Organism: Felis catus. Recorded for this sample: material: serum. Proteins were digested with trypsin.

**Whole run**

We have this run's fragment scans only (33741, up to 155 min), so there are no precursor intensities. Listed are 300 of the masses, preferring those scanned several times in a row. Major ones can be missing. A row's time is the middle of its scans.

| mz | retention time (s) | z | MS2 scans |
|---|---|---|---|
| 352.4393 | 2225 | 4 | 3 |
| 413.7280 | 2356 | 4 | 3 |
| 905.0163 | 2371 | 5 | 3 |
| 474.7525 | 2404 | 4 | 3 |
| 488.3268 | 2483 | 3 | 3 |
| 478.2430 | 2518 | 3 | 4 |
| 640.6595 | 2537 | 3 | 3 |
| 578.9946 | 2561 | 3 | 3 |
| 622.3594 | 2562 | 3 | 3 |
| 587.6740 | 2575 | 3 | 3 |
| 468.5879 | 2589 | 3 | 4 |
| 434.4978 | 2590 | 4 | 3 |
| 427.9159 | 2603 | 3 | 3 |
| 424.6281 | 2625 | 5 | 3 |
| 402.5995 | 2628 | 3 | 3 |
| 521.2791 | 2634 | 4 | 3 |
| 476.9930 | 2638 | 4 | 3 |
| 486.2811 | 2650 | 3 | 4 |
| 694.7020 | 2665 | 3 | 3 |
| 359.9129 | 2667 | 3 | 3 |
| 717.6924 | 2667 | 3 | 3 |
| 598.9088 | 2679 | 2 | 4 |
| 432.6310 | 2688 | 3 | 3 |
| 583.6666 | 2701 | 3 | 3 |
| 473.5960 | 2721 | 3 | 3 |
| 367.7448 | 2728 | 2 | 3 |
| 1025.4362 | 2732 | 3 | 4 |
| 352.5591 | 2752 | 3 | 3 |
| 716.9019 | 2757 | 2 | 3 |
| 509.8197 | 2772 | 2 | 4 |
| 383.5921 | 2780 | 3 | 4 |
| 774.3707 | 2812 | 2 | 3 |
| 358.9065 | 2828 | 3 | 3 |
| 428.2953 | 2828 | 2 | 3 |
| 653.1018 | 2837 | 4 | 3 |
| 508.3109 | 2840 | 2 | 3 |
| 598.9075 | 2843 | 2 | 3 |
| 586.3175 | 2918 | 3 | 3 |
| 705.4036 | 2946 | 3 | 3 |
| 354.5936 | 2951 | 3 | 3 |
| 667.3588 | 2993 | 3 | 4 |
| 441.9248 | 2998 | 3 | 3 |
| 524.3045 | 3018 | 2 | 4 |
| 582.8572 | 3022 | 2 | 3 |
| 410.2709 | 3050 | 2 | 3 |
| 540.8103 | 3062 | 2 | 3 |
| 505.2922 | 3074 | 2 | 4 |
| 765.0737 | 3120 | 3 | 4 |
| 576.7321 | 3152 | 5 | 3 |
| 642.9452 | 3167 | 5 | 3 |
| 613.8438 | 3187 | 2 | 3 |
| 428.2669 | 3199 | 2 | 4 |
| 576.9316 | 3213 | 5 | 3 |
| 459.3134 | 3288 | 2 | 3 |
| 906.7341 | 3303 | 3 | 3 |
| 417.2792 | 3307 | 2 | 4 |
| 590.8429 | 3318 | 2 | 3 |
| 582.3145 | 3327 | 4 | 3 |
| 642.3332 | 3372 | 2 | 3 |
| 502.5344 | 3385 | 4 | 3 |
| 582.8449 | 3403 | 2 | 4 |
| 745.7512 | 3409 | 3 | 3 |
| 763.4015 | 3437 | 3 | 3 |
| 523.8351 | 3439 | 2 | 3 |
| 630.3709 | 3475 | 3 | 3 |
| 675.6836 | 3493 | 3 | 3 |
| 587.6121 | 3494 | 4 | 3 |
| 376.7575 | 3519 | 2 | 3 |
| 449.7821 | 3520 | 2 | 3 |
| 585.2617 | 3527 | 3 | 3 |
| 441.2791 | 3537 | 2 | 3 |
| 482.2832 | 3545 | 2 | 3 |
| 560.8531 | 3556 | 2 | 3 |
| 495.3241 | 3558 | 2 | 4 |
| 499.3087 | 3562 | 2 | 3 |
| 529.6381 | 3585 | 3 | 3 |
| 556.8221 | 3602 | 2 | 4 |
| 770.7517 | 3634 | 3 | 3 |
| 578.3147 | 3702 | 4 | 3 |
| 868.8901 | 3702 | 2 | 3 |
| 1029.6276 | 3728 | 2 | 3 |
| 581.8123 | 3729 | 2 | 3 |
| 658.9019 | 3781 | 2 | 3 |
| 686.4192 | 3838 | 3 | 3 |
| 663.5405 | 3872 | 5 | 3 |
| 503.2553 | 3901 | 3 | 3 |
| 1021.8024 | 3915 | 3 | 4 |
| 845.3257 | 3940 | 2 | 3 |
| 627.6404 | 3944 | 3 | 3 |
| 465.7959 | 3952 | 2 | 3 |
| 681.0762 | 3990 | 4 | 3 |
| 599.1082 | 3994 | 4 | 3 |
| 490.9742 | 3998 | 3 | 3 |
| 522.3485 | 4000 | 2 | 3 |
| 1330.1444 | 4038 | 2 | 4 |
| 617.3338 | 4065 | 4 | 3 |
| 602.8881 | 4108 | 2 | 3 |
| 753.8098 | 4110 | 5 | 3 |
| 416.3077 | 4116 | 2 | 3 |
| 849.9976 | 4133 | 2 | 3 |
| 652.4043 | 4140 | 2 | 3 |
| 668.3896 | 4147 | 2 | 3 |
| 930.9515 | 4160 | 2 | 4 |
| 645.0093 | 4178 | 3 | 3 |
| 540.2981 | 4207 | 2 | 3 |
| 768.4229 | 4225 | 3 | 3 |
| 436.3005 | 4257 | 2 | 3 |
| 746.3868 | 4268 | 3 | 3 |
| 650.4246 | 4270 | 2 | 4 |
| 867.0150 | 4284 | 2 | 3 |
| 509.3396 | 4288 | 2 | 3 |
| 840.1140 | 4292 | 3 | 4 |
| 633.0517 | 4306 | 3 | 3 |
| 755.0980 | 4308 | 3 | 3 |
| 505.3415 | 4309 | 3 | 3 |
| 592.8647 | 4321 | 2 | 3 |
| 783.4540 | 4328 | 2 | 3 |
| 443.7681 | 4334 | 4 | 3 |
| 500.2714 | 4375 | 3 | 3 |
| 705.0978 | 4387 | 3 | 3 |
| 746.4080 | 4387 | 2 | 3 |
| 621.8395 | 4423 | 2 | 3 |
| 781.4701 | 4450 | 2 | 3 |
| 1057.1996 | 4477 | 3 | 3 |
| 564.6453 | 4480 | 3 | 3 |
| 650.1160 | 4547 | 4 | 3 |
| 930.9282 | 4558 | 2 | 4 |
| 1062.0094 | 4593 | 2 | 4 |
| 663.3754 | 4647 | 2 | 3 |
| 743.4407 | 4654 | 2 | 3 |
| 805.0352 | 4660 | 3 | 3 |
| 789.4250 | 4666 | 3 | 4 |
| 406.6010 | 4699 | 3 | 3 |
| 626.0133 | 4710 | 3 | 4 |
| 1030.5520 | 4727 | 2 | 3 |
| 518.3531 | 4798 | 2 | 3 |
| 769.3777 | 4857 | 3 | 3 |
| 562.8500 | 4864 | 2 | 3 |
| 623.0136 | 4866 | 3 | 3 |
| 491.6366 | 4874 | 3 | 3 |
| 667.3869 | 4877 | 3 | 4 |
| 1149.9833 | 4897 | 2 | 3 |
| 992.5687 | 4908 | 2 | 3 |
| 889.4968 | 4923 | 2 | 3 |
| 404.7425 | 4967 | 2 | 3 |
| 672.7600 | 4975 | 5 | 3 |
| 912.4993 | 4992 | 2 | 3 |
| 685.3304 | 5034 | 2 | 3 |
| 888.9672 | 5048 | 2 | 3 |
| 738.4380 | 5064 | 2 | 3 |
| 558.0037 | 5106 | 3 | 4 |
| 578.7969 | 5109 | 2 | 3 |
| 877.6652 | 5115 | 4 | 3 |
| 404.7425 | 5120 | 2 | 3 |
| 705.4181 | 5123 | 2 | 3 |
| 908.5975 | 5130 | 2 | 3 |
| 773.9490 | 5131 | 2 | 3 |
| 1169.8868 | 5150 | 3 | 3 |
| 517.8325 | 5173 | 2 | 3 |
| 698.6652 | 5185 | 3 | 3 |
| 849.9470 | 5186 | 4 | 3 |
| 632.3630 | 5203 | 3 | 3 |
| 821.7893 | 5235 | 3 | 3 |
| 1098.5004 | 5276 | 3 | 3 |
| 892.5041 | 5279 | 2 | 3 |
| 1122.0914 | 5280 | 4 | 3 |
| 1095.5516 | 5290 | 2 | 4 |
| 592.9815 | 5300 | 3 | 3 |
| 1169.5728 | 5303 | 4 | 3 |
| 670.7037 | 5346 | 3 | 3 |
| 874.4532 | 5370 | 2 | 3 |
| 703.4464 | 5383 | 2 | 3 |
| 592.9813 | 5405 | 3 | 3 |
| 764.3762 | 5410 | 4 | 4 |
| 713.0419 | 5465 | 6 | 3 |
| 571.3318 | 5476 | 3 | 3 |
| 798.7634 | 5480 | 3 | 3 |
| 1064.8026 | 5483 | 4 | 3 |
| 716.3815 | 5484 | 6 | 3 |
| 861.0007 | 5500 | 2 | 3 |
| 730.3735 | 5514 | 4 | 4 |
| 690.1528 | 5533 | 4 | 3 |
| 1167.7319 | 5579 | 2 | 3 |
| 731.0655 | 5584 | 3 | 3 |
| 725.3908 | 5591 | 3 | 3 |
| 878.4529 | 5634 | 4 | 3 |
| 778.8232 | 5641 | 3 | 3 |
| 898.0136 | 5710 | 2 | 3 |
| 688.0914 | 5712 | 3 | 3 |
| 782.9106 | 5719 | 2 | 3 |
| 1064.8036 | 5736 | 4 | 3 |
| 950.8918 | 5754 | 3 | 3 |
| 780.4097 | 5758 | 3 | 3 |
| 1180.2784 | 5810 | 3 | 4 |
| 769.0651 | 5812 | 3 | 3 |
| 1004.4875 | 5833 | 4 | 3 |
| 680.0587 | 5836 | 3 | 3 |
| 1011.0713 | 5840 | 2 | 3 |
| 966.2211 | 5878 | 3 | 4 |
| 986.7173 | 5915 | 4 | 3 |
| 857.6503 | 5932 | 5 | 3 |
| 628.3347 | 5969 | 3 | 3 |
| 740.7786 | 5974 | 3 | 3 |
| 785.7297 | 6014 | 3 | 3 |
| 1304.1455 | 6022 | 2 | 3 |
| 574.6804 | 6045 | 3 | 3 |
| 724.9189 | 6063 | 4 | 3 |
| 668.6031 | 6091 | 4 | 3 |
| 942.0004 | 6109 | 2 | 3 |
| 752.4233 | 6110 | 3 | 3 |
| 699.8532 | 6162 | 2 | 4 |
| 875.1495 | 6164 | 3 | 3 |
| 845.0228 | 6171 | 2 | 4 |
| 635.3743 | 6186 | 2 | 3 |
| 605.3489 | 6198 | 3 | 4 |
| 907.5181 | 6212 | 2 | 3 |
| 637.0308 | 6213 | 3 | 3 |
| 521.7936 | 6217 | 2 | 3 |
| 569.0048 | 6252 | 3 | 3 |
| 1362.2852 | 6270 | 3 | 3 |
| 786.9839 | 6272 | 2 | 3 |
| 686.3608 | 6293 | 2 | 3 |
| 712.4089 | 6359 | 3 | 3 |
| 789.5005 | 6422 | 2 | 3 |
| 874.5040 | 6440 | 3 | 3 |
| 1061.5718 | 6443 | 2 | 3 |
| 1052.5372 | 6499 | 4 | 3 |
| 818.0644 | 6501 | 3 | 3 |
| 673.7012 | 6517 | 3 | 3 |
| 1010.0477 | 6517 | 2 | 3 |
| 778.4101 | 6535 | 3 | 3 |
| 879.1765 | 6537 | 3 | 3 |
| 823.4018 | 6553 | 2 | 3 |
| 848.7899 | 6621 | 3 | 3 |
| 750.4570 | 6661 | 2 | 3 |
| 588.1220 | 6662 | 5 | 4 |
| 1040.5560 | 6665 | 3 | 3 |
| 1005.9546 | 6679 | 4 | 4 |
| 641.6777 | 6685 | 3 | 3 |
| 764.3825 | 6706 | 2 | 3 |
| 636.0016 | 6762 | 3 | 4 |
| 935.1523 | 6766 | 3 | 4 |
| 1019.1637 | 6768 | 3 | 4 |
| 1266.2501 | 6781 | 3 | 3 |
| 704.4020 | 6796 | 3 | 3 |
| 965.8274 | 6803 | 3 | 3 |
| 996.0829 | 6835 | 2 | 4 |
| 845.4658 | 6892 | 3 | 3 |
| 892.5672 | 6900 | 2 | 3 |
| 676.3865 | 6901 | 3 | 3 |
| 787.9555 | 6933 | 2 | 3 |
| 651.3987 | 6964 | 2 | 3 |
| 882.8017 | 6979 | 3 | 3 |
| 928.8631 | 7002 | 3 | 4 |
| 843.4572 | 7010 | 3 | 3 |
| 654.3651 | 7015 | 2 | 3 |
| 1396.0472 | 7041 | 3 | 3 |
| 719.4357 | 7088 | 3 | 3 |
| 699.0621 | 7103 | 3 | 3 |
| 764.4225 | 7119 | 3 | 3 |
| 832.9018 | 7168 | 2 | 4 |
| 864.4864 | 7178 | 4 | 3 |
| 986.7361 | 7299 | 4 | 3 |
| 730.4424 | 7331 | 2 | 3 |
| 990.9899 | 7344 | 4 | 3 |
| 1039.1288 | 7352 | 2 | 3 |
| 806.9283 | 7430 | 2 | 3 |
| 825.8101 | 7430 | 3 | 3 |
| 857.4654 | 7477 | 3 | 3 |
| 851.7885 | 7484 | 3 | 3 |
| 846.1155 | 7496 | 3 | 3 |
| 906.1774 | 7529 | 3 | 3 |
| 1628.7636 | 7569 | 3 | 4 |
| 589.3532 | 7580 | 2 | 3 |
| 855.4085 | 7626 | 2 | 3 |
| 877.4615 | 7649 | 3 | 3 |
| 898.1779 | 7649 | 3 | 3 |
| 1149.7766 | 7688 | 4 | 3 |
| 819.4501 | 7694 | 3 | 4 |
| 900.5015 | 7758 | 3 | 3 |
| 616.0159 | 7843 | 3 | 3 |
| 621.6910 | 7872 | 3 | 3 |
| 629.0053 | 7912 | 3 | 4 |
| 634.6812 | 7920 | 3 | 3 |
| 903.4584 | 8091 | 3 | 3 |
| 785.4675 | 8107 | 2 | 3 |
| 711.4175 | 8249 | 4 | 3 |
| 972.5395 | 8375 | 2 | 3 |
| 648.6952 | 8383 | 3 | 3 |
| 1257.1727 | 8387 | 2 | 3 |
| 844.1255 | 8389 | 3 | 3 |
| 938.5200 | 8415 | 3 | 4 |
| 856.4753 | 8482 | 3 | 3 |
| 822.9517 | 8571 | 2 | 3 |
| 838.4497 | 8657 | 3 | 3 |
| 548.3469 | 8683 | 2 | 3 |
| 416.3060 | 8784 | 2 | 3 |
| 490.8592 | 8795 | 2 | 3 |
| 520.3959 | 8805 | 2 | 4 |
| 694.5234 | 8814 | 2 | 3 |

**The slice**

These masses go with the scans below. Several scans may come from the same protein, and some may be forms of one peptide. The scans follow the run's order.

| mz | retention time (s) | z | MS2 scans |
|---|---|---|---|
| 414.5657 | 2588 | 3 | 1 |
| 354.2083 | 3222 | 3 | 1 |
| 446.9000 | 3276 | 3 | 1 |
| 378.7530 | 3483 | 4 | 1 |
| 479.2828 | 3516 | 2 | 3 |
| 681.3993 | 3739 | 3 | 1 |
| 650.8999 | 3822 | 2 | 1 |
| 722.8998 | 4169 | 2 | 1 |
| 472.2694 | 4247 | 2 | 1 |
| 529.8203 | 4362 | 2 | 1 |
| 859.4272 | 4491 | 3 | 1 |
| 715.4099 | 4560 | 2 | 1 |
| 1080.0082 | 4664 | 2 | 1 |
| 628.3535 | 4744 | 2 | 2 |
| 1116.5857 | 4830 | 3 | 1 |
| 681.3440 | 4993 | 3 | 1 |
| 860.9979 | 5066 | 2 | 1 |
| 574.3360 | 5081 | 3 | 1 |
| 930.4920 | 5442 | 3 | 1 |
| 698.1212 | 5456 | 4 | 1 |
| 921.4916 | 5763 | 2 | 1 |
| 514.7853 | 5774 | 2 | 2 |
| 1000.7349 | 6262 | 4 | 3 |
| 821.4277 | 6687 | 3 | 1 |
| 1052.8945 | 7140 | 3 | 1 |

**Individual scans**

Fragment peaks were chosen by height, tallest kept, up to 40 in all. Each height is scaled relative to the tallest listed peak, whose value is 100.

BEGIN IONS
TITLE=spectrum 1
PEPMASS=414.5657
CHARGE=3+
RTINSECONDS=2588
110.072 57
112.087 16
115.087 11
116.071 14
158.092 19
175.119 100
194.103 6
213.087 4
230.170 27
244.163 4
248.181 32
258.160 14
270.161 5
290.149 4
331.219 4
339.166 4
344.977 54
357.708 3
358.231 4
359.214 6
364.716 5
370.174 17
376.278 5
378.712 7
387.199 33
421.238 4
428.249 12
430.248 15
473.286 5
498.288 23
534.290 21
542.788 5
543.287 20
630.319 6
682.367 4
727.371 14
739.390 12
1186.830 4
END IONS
Possible identities: no peptide assigned

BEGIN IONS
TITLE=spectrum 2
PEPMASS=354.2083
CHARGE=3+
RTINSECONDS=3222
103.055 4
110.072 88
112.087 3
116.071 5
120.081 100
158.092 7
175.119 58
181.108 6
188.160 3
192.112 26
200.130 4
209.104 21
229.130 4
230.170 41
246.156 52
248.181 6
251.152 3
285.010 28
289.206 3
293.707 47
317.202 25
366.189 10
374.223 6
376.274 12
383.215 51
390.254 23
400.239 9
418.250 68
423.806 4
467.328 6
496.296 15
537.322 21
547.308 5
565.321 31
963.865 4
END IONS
Possible identities:
  [TMT6plex]-STFLHAR | 0.99
From: MACPF domain-containing protein (DNER, A0ABI8A6C1)
Ion assignments: 110.072 imm. H, 112.087 imm. R-NH3, 120.081 imm. F, 158.092 y1-NH3, 175.119 y1, 181.108 int HA-CO, 192.112 y3 2+, 209.104 int HA, 229.130 y2-NH3, 230.170 whole tag, 246.156 y2, 251.152 int LH, 289.206 a1, 317.202 b1, 366.189 y3-NH3, 383.215 y3, 390.254 a2, 400.239 b2-H2O, 418.250 b2, 496.296 y4, 537.322 a3, 547.308 b3-H2O, 565.321 b3

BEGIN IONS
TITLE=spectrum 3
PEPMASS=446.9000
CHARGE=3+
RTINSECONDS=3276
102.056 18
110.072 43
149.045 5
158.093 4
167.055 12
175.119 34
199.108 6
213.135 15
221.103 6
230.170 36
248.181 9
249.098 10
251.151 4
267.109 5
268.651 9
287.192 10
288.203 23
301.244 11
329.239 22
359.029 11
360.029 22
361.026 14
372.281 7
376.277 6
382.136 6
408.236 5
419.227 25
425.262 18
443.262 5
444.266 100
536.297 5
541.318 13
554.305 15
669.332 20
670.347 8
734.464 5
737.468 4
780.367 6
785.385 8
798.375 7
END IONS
Possible identities:
  [TMT6plex]-VDPEDEHLR | 0.99
From: Multifunctional fusion protein (A0ABI7X6W9)
Ion assignments: 102.056 imm. E, 110.072 imm. H, 158.093 y1-NH3, 175.119 y1, 213.135 y3 2+, 230.170 whole tag, 249.098 int EH-H2O, 251.151 int HL, 267.109 int EH, 268.651 y4-H2O 2+, 288.203 y2, 301.244 a1, 329.239 b1, 382.136 int DEH, 408.236 y3-NH3, 425.262 y3, 444.266 b2, 536.297 y4-H2O, 541.318 b3, 554.305 y4, 669.332 y5, 780.367 y6-H2O, 785.385 b5, 798.375 y6

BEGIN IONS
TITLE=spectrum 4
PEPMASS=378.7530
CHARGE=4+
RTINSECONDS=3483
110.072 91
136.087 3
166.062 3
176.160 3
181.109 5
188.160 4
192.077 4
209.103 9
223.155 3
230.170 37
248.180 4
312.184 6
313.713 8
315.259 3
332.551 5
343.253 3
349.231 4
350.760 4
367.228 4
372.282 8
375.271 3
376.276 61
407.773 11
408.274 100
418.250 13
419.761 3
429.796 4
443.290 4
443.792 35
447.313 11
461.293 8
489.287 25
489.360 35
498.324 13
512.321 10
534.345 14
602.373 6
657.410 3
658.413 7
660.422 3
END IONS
Possible identities:
  [TMT6plex]-IK[TMT6plex]DAHLK[TMT6plex] | 0.99
From: Complement component C9 (C9, A0ABI8A5A3)
Ion assignments: 110.072 imm. H, 181.109 int AH-CO, 209.103 int AH, 230.170 whole tag, 313.713 y3 2+, 315.259 a1, 343.253 b1, 349.231 y4 2+, 350.760 b2 2+, 376.276 y1, 408.274 b3 2+, 443.792 b4 2+, 489.360 y2, 512.321 b5 2+

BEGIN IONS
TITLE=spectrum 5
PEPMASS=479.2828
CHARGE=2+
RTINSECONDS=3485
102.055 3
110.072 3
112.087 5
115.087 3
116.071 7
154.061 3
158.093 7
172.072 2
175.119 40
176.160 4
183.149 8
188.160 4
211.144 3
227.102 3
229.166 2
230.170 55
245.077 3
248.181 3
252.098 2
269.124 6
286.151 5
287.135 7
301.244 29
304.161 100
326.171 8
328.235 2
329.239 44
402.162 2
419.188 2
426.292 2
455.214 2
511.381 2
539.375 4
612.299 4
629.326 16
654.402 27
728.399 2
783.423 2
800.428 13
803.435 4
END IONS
Possible identities: not identified

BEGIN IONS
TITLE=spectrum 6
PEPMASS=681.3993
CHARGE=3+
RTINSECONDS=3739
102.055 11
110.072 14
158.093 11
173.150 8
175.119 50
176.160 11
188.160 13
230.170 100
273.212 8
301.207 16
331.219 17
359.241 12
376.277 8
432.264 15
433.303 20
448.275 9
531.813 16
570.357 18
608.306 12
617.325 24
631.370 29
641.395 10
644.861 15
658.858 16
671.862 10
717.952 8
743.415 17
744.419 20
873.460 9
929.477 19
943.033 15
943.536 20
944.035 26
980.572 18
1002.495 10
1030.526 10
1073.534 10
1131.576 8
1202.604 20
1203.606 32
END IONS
Possible identities:
  [TMT6plex]-AFC[Carbamidomethyl]PK[TMT6plex]PEIAHGK[TMT6plex] | 0.99
From: Sushi domain-containing protein (A0ABI7W889)
Ion assignments: 102.055 imm. E, 110.072 imm. H, 230.170 whole tag, 273.212 a1, 301.207 b1, 376.277 y1, 433.303 y2, 448.275 b2, 531.813 b5 2+, 570.357 y3, 608.306 b3, 641.395 y4, 644.861 b7 2+, 717.952 y9 2+, 980.572 y7

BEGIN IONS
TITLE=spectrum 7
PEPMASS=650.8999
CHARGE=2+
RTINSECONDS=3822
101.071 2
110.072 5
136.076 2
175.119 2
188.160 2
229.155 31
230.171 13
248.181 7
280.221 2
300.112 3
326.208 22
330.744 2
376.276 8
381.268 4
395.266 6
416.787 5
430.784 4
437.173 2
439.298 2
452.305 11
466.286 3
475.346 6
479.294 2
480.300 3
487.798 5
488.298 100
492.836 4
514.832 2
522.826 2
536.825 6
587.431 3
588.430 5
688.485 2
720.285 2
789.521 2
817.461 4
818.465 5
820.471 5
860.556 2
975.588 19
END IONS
Possible identities:
  [TMT6plex]-K[TMT6plex]TTADPPL | 0.99
From: Sushi domain-containing protein (A0ABI7W889)
Ion assignments: 229.155 y2, 230.171 whole tag, 326.208 y3, 430.784 b4 2+, 479.294 b5-H2O 2+, 488.298 b5 2+, 536.825 b6 2+, 587.431 b1, 789.521 b3, 860.556 b4, 975.588 b5

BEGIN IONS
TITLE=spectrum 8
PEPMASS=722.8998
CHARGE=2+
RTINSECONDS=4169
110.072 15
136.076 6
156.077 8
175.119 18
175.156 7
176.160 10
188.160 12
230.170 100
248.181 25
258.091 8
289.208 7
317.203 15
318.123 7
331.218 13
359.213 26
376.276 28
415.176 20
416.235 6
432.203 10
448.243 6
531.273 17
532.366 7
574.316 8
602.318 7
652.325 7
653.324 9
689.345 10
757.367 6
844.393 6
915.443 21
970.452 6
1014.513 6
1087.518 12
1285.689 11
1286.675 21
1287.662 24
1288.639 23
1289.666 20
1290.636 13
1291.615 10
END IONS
Possible identities:
  [TMT6plex]-SMSSSGFGVK[TMT6plex] | 0.90
From: MACPF domain-containing protein (DNER, A0ABI8A6C1)
Ion assignments: 230.170 whole tag, 289.208 a1, 317.203 b1, 376.276 y1, 448.243 b2, 532.366 y3, 970.452 b8

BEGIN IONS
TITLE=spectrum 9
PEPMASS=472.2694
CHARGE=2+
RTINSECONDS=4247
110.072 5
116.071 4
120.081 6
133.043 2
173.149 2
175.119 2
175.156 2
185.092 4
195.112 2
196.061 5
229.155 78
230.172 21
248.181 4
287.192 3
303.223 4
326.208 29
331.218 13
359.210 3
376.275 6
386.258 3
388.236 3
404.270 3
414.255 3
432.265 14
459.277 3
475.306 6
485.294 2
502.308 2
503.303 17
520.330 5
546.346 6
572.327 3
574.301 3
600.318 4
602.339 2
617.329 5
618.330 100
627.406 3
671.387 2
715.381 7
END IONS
Relative to scan 7, this peptide measures about 357.26 Da lighter. Shared peaks include that scan's y2 and y3. Moved by the same mass: that scan's b3 to 432.265 (b2 here), b4 to 503.303 (b3 here), b5 to 618.330 (b4 here).
Possible identities:
  [TMT6plex]-TTADPPL | 0.95
From: Sushi domain-containing protein (A0ABI7W889)
Ion assignments: 195.112 int PP, 229.155 y2, 230.172 whole tag, 303.223 a1, 326.208 y3, 331.218 b1, 404.270 a2, 414.255 b2-H2O, 432.265 b2, 475.306 a3, 485.294 b3-H2O, 503.303 b3, 600.318 b4-H2O, 618.330 b4, 715.381 b5

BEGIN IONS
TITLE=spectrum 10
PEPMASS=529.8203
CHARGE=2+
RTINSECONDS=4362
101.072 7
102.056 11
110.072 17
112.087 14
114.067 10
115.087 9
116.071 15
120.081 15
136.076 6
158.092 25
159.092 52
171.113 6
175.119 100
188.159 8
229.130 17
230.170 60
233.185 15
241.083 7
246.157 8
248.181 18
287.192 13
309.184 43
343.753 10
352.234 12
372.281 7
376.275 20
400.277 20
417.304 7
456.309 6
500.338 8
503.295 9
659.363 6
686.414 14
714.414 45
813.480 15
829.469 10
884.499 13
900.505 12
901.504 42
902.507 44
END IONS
Possible identities:
  [TMT6plex]-GLQWVAR | 0.70
From: IgH variable region (A0A291NGY3), if the peptide is right
Ion assignments: 101.072 imm. Q, 112.087 imm. R-NH3, 158.092 y1-NH3, 159.092 imm. W, 171.113 int VA, 175.119 y1, 229.130 y2-NH3, 230.170 whole tag, 246.157 y2, 287.192 b1, 372.281 a2, 400.277 b2, 500.338 a3, 659.363 y5, 714.414 b4, 813.480 b5

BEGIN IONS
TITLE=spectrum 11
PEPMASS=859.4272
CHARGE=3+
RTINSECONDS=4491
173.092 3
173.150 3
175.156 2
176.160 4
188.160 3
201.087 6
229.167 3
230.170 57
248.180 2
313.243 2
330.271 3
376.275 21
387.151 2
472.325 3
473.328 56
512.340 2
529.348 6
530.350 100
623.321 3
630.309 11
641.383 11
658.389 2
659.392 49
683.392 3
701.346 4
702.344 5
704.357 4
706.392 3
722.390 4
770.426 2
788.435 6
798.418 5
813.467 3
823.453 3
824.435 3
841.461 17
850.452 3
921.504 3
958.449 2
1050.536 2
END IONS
Possible identities:
  [TMT6plex]-TEYVQAENVNIQC[Carbamidomethyl]DSGYK[TMT6plex] | 0.90
From: Sushi domain-containing protein (A0ABI7W889)
Ion assignments: 230.170 whole tag, 376.275 y1, 623.321 b3, 683.392 y4, 722.390 b4, 798.418 y5, 850.452 b5, 958.449 y6, 1050.536 b7

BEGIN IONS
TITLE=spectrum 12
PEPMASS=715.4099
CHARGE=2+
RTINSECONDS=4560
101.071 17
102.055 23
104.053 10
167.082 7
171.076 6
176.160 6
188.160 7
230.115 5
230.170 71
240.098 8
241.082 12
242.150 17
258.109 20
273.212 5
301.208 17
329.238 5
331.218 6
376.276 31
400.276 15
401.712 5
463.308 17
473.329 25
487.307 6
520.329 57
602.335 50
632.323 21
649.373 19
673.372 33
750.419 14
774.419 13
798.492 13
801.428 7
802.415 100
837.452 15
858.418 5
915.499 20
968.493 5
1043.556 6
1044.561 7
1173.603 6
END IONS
Possible identities:
  [TMT6plex]-TWDPEVPK[TMT6plex] | 0.75
From: Sushi domain-containing protein (A0ABI7W889), if the peptide is right
Ion assignments: 102.055 imm. E, 230.170 whole tag, 331.218 b1, 376.276 y1, 473.329 y2, 632.323 b3, 798.492 y5, 858.418 b5

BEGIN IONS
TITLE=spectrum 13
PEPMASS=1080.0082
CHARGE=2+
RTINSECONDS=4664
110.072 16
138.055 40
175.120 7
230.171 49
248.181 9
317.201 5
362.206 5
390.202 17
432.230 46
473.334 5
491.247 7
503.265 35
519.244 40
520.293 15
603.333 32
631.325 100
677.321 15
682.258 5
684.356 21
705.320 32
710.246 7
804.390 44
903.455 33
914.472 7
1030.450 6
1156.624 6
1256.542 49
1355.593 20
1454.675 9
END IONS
Possible identities:
  [TMT6plex]-C[Carbamidomethyl]EWVVPEGC[Carbamidomethyl]EHMLAGR | 0.99
From: Sushi domain-containing protein (A0ABI7W889)
Ion assignments: 110.072 imm. H, 175.120 y1, 230.171 whole tag, 362.206 a1, 390.202 b1, 491.247 a2, 519.244 b2, 677.321 a3, 684.356 y6, 705.320 b3, 804.390 b4, 903.455 b5, 1030.450 y9, 1256.542 y11, 1355.593 y12, 1454.675 y13

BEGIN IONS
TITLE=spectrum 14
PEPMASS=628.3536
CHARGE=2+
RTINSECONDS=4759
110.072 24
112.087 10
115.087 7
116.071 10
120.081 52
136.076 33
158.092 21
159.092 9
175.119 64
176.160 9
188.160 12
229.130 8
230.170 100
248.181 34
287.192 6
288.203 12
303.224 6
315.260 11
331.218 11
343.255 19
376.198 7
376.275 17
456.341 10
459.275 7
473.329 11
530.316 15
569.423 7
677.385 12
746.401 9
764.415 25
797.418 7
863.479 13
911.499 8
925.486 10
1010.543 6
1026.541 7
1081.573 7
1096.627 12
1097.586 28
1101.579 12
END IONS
Possible identities:
  [TMT6plex]-TQAFSVFAR | 0.99
From: Sushi domain-containing protein (A0ABI7W889)
Ion assignments: 112.087 imm. R-NH3, 120.081 imm. F, 158.092 y1-NH3, 175.119 y1, 229.130 y2-NH3, 230.170 whole tag, 303.224 a1, 331.218 b1, 376.198 y3-NH3, 459.275 b2, 530.316 b3, 677.385 b4, 746.401 b5-H2O, 764.415 b5, 797.418 y7, 863.479 b6, 925.486 y8, 1010.543 b7, 1081.573 b8

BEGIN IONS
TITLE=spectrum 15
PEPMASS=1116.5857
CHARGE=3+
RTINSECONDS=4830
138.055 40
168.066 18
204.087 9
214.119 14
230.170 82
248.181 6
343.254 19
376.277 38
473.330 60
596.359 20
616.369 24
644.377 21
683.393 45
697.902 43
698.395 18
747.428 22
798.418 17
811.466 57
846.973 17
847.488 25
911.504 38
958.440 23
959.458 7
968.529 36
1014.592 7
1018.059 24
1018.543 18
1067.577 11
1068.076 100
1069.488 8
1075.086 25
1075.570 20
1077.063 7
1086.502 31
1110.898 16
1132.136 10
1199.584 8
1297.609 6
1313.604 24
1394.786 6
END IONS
Relative to scan 11, this peptide measures about 771.48 Da heavier. Shared peaks include that scan's y1, y4, y5 and y6. Moved by the same mass: that scan's b3 to 1394.786 (b8 here).
Possible identities:
  [TMT6plex]-LSVDK[TMT6plex]TEYVQAENVNIQC[Carbamidomethyl]DSGYK[TMT6plex] | 0.99
From: Sushi domain-containing protein (A0ABI7W889)
Ion assignments: 214.119 int NV, 230.170 whole tag, 343.254 b1, 376.277 y1, 596.359 y3, 616.369 b7 2+, 644.377 b4, 683.393 y4, 697.902 b8 2+, 747.428 b9 2+, 798.418 y5, 811.466 b10 2+, 846.973 b11 2+, 911.504 b12 2+, 958.440 y6, 968.529 b13 2+, 1018.059 b14 2+, 1069.488 y7-NH3, 1075.086 b15 2+, 1086.502 y7, 1110.898 parent-NH3 3+, 1199.584 y8, 1394.786 b8

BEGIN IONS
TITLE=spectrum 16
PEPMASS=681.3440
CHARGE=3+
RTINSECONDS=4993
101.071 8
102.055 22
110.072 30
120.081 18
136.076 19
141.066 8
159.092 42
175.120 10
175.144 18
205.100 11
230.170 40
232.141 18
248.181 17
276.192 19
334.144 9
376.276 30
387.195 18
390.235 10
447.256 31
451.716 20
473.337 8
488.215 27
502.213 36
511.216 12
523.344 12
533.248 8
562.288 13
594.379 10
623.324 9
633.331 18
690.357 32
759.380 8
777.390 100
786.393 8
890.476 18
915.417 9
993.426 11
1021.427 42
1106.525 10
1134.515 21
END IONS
Possible identities:
  [TMT6plex]-TEYYEEQM[Oxidation]QAFK[TMT6plex] with an M+1 precursor | 0.65
From: Complement component C9 (C9, A0ABI8A5A3), if the peptide is right
Ion assignments: 101.071 imm. Q, 102.055 imm. E, 120.081 imm. F, 136.076 imm. Y, 230.170 whole tag, 376.276 y1, 523.344 y2, 594.379 y3, 623.324 b3, 786.393 b4, 915.417 b5

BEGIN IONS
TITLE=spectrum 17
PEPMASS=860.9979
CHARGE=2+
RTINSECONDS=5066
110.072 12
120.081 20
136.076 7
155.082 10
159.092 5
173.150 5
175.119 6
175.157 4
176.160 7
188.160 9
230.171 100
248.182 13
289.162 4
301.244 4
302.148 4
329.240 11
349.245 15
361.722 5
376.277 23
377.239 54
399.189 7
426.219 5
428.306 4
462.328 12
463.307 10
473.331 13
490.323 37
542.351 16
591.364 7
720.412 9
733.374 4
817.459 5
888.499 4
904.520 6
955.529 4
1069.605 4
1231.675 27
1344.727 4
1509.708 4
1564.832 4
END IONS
Possible identities:
  [TMT6plex]-FIPTEAIEQSK[TMT6plex] | 0.99
From: Complement component C9 (C9, A0ABI8A5A3)
Ion assignments: 120.081 imm. F, 230.171 whole tag, 349.245 a1, 376.277 y1, 377.239 b1, 399.189 int PTEA, 462.328 a2, 463.307 y2, 490.323 b2, 591.364 y3, 720.412 y4, 817.459 b5, 888.499 b6, 904.520 y6, 1231.675 y9

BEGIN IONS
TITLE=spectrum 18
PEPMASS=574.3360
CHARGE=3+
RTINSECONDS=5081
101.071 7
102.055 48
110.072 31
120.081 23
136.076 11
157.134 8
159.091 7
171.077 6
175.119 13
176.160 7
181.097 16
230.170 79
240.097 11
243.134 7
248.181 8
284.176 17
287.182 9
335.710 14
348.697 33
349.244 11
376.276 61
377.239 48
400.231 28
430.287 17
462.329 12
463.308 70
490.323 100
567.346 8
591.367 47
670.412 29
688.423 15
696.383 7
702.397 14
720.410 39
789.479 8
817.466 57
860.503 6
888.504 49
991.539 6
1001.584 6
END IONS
The same neutral mass as scan 17, in a different charge state and at about the same time. Shared peaks include that scan's b1, b2, b5, b6, y1, y2, y3 and y4.
Possible identities:
  [TMT6plex]-FIPTEAIEQSK[TMT6plex] | 0.99
From: Complement component C9 (C9, A0ABI8A5A3)
Ion assignments: 101.071 imm. Q, 102.055 imm. E, 120.081 imm. F, 230.170 whole tag, 243.134 int IE, 287.182 y3-H2O 2+, 349.244 a1, 376.276 y1, 377.239 b1, 462.329 a2, 463.308 y2, 490.323 b2, 591.367 y3, 670.412 b4-H2O, 688.423 b4, 702.397 y4-H2O, 720.410 y4, 817.466 b5, 860.503 a6, 888.504 b6, 1001.584 b7

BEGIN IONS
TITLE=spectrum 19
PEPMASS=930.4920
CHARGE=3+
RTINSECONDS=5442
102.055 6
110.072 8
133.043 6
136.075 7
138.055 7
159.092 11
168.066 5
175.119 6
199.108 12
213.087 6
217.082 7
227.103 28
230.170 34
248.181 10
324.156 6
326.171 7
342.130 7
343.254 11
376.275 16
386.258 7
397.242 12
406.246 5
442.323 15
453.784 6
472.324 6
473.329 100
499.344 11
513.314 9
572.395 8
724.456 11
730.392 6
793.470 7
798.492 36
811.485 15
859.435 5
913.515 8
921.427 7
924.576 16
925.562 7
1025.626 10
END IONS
Possible identities:
  [TMT6plex]-LVGPQSITC[Carbamidomethyl]SESTTWDPEVPK[TMT6plex] | 0.99
From: Sushi domain-containing protein (A0ABI7W889)
Ion assignments: 102.055 imm. E, 133.043 imm. C(cam), 159.092 imm. W, 199.108 int PE-CO, 213.087 int DP, 217.082 int SE, 227.103 int PE, 230.170 whole tag, 326.171 int PEV, 342.130 int DPE, 343.254 b1, 376.275 y1, 442.323 b2, 473.329 y2, 499.344 b3, 572.395 y3, 724.456 b5, 793.470 b6-H2O, 798.492 y5, 811.485 b6, 913.515 y6, 924.576 b7, 1025.626 b8

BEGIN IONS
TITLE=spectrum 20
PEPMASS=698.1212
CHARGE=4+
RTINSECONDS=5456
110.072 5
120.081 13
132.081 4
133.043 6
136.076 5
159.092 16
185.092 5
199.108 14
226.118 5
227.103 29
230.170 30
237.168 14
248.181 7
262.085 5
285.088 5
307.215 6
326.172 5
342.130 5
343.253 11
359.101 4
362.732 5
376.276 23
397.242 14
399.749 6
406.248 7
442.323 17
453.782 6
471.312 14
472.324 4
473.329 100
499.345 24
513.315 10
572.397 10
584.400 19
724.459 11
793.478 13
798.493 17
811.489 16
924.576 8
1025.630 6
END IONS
The same neutral mass as scan 19, in a different charge state and at about the same time. Recurring here: that scan's b5, b6, b7, b8, y1, y2, y3 and y5.
Possible identities:
  [TMT6plex]-LVGPQSITC[Carbamidomethyl]SESTTWDPEVPK[TMT6plex] | 0.90
From: Sushi domain-containing protein (A0ABI7W889)
Ion assignments: 133.043 imm. C(cam), 159.092 imm. W, 199.108 int PE-CO, 226.118 int PQ, 227.103 int PE, 230.170 whole tag, 237.168 y2 2+, 262.085 int TC[Carbamidomethyl], 326.172 int PEV, 342.130 int DPE, 343.253 b1, 376.276 y1, 399.749 y5 2+, 442.323 b2, 473.329 y2, 499.345 b3, 572.397 y3, 724.459 b5, 793.478 b6-H2O, 798.493 y5, 811.489 b6, 924.576 b7, 1025.630 b8

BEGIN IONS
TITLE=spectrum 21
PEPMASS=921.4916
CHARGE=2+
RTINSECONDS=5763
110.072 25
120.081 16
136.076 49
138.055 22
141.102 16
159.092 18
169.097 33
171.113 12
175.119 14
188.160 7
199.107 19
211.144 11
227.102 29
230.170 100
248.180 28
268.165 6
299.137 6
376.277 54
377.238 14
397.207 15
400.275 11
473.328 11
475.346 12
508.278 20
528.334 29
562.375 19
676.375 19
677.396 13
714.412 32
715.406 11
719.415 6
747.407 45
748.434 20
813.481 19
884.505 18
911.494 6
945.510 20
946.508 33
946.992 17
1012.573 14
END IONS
Possible identities:
  [TMT6plex]-IGGN[Deamidated]GGSTGYADSVK[TMT6plex] | 0.65
  [TMT6plex]-IGGNGGSTGYADSVK[TMT6plex] with an M+1 precursor | 0.25
From: IgH variable region (A0A291NGY3)
Ion assignments (top candidate): 136.076 imm. Y, 230.170 whole tag, 376.277 y1, 400.275 b2, 475.346 y2, 562.375 y3, 677.396 y4, 748.434 y5, 911.494 y6

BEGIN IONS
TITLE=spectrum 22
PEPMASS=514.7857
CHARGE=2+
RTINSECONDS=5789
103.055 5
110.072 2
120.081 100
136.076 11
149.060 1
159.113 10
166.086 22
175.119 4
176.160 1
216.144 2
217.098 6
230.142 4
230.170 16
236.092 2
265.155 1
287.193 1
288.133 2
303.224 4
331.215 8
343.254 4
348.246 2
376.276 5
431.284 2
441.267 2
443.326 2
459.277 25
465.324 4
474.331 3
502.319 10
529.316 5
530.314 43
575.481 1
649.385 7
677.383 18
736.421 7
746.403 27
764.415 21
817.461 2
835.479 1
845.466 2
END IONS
Against scan 14, this peptide measures about 227.14 Da lighter. Recurring here: that scan's b1, b2, b3, b4 and b5.
Possible identities:
  [TMT6plex]-TQAFSVF | 0.99
From: Sushi domain-containing protein (A0ABI7W889)
Ion assignments: 120.081 imm. F, 166.086 y1, 230.170 whole tag, 265.155 y2, 303.224 a1, 331.215 b1, 431.284 a2, 441.267 b2-H2O, 459.277 b2, 502.319 a3, 530.314 b3, 649.385 a4, 677.383 b4, 736.421 a5, 746.403 b5-H2O, 764.415 b5, 845.466 b6-H2O

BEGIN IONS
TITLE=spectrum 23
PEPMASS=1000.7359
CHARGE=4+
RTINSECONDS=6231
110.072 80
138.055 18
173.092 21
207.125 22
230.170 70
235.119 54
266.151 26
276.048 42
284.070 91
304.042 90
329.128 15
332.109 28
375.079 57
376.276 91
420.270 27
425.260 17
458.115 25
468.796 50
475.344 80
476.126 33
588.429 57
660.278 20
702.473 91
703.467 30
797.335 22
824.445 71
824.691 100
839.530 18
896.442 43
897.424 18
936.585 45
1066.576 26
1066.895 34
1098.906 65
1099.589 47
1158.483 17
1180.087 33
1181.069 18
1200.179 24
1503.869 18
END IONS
Possible identities: unidentified

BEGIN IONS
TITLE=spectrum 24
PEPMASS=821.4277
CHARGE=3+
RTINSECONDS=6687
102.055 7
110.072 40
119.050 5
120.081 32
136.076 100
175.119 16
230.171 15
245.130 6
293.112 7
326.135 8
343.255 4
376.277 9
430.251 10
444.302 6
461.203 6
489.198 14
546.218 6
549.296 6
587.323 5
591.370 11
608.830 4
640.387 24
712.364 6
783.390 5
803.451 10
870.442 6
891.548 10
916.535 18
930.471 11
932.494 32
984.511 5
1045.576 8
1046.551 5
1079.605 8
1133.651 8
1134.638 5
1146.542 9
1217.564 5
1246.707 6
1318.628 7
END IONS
Possible identities:
  [TMT6plex]-AEPLYELVTATDFAYSSTVR | 0.99
From: MACPF domain-containing protein (DNER, A0ABI8A6C1)
Ion assignments: 102.055 imm. E, 120.081 imm. F, 136.076 imm. Y, 175.119 y1, 230.171 whole tag, 293.112 int YE, 430.251 b2, 549.296 y5, 640.387 b4, 712.364 y6, 803.451 b5, 930.471 y8, 932.494 b6, 1045.576 b7, 1146.542 y10, 1318.628 y12
Probably co-isolated: [TMT6plex]-LTFPLDYHLNQPFIFVLR/3 at m/z 821.47, with 444.302 b2, 591.370 b3, 891.548 y7, 916.535 b6, 1079.605 b7, 1133.651 y9

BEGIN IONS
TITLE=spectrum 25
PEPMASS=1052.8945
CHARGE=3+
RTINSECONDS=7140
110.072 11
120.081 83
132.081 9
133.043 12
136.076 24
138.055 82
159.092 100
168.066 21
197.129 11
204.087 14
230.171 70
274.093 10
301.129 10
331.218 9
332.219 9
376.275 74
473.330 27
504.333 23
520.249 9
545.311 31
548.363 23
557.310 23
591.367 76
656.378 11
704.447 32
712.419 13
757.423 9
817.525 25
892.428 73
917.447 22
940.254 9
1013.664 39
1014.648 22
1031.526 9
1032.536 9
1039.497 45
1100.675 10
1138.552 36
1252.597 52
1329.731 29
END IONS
Possible identities:
  [TMT6plex]-TVDMTDFVNW[Oxidation]ATSLNDSPVLISQK[TMT6plex] with an M+1 precursor | 0.85
  [TMT6plex]-TVDMTDFVNWATSLNDSP[Oxidation]VLISQK[TMT6plex] with an M+1 precursor | 0.05
From: Complement component C9 (C9, A0ABI8A5A3)
Ion assignments (top candidate): 120.081 imm. F, 159.092 imm. W, 197.129 int PV, 230.171 whole tag, 331.218 b1, 376.275 y1, 504.333 y2, 545.311 b3, 591.367 y3, 656.378 y10-H2O 2+, 704.447 y4, 817.525 y5, 892.428 b6, 1013.664 y7, 1039.497 b7, 1100.675 y8, 1138.552 b8, 1252.597 b9, 1329.731 y10

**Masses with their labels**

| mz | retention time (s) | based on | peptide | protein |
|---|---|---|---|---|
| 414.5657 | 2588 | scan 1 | not assigned | - |
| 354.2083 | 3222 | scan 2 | [TMT6plex]-STFLHAR | DNER |
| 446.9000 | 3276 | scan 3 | [TMT6plex]-VDPEDEHLR | Multifunctional fusion protein (A0ABI7X6W9) |
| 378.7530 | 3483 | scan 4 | [TMT6plex]-IK[TMT6plex]DAHLK[TMT6plex] | Complement component C9 (A0ABI8A5A3) |
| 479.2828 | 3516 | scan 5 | not assigned | - |
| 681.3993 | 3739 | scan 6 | [TMT6plex]-AFC[Carbamidomethyl]PK[TMT6plex]PEIAHGK[TMT6plex] | Sushi domain-containing protein (A0ABI7W889) |
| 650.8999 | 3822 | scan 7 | [TMT6plex]-K[TMT6plex]TTADPPL | Sushi domain-containing protein (A0ABI7W889) |
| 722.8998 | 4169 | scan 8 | [TMT6plex]-SMSSSGFGVK[TMT6plex] | DNER |
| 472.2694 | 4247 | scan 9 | [TMT6plex]-TTADPPL | Sushi domain-containing protein (A0ABI7W889) |
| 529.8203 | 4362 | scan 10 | [TMT6plex]-GLQWVAR (uncertain) | IgH variable region (A0A291NGY3), if the peptide is right |
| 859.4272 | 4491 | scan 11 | [TMT6plex]-TEYVQAENVNIQC[Carbamidomethyl]DSGYK[TMT6plex] | Sushi domain-containing protein (A0ABI7W889) |
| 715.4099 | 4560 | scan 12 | [TMT6plex]-TWDPEVPK[TMT6plex] (uncertain) | Sushi domain-containing protein (A0ABI7W889), if the peptide is right |
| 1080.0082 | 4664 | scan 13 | [TMT6plex]-C[Carbamidomethyl]EWVVPEGC[Carbamidomethyl]EHMLAGR | Sushi domain-containing protein (A0ABI7W889) |
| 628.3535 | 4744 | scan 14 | [TMT6plex]-TQAFSVFAR | Sushi domain-containing protein (A0ABI7W889) |
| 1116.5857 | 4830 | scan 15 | [TMT6plex]-LSVDK[TMT6plex]TEYVQAENVNIQC[Carbamidomethyl]DSGYK[TMT6plex] | Sushi domain-containing protein (A0ABI7W889) |
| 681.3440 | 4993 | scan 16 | [TMT6plex]-TEYYEEQM[Oxidation]QAFK[TMT6plex] with an M+1 precursor (uncertain) | Complement component C9 (A0ABI8A5A3), if the peptide is right |
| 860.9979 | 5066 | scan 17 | [TMT6plex]-FIPTEAIEQSK[TMT6plex] | Complement component C9 (A0ABI8A5A3) |
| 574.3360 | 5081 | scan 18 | [TMT6plex]-FIPTEAIEQSK[TMT6plex] | Complement component C9 (A0ABI8A5A3) |
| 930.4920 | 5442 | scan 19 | [TMT6plex]-LVGPQSITC[Carbamidomethyl]SESTTWDPEVPK[TMT6plex] | Sushi domain-containing protein (A0ABI7W889) |
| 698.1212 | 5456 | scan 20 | [TMT6plex]-LVGPQSITC[Carbamidomethyl]SESTTWDPEVPK[TMT6plex] | Sushi domain-containing protein (A0ABI7W889) |
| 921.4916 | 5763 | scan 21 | [TMT6plex]-IGGN[Deamidated]GGSTGYADSVK[TMT6plex] (uncertain) | IgH variable region (A0A291NGY3) |
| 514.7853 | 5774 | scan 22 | [TMT6plex]-TQAFSVF | Sushi domain-containing protein (A0ABI7W889) |
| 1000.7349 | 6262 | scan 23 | not assigned | - |
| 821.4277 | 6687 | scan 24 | [TMT6plex]-AEPLYELVTATDFAYSSTVR | DNER |
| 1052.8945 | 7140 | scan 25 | [TMT6plex]-TVDMTDFVNW[Oxidation]ATSLNDSPVLISQK[TMT6plex] with an M+1 precursor (site uncertain) | Complement component C9 (A0ABI8A5A3) |

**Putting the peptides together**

- Scans 2, 8 and 24: 3 peptides of MACPF domain-containing protein (DNER, A0ABI8A6C1). These scans cover residues 422-431, 462-468 and 639-658 of its 766 residues.
- Scans 4, 17, 18 and 25: 3 peptides of Complement component C9 (C9, A0ABI8A5A3). These scans cover residues 243-253, 454-477 and 489-495 of its 562 residues. Scan 16 may belong here too.
- Scans 6, 7, 9, 11, 13, 14, 15, 19, 20 and 22: 9 peptides of Sushi domain-containing protein (A0ABI7W889). These scans cover residues 44-52, 87-158 and 195-202 of its 202 residues. Scan 12 may belong here too.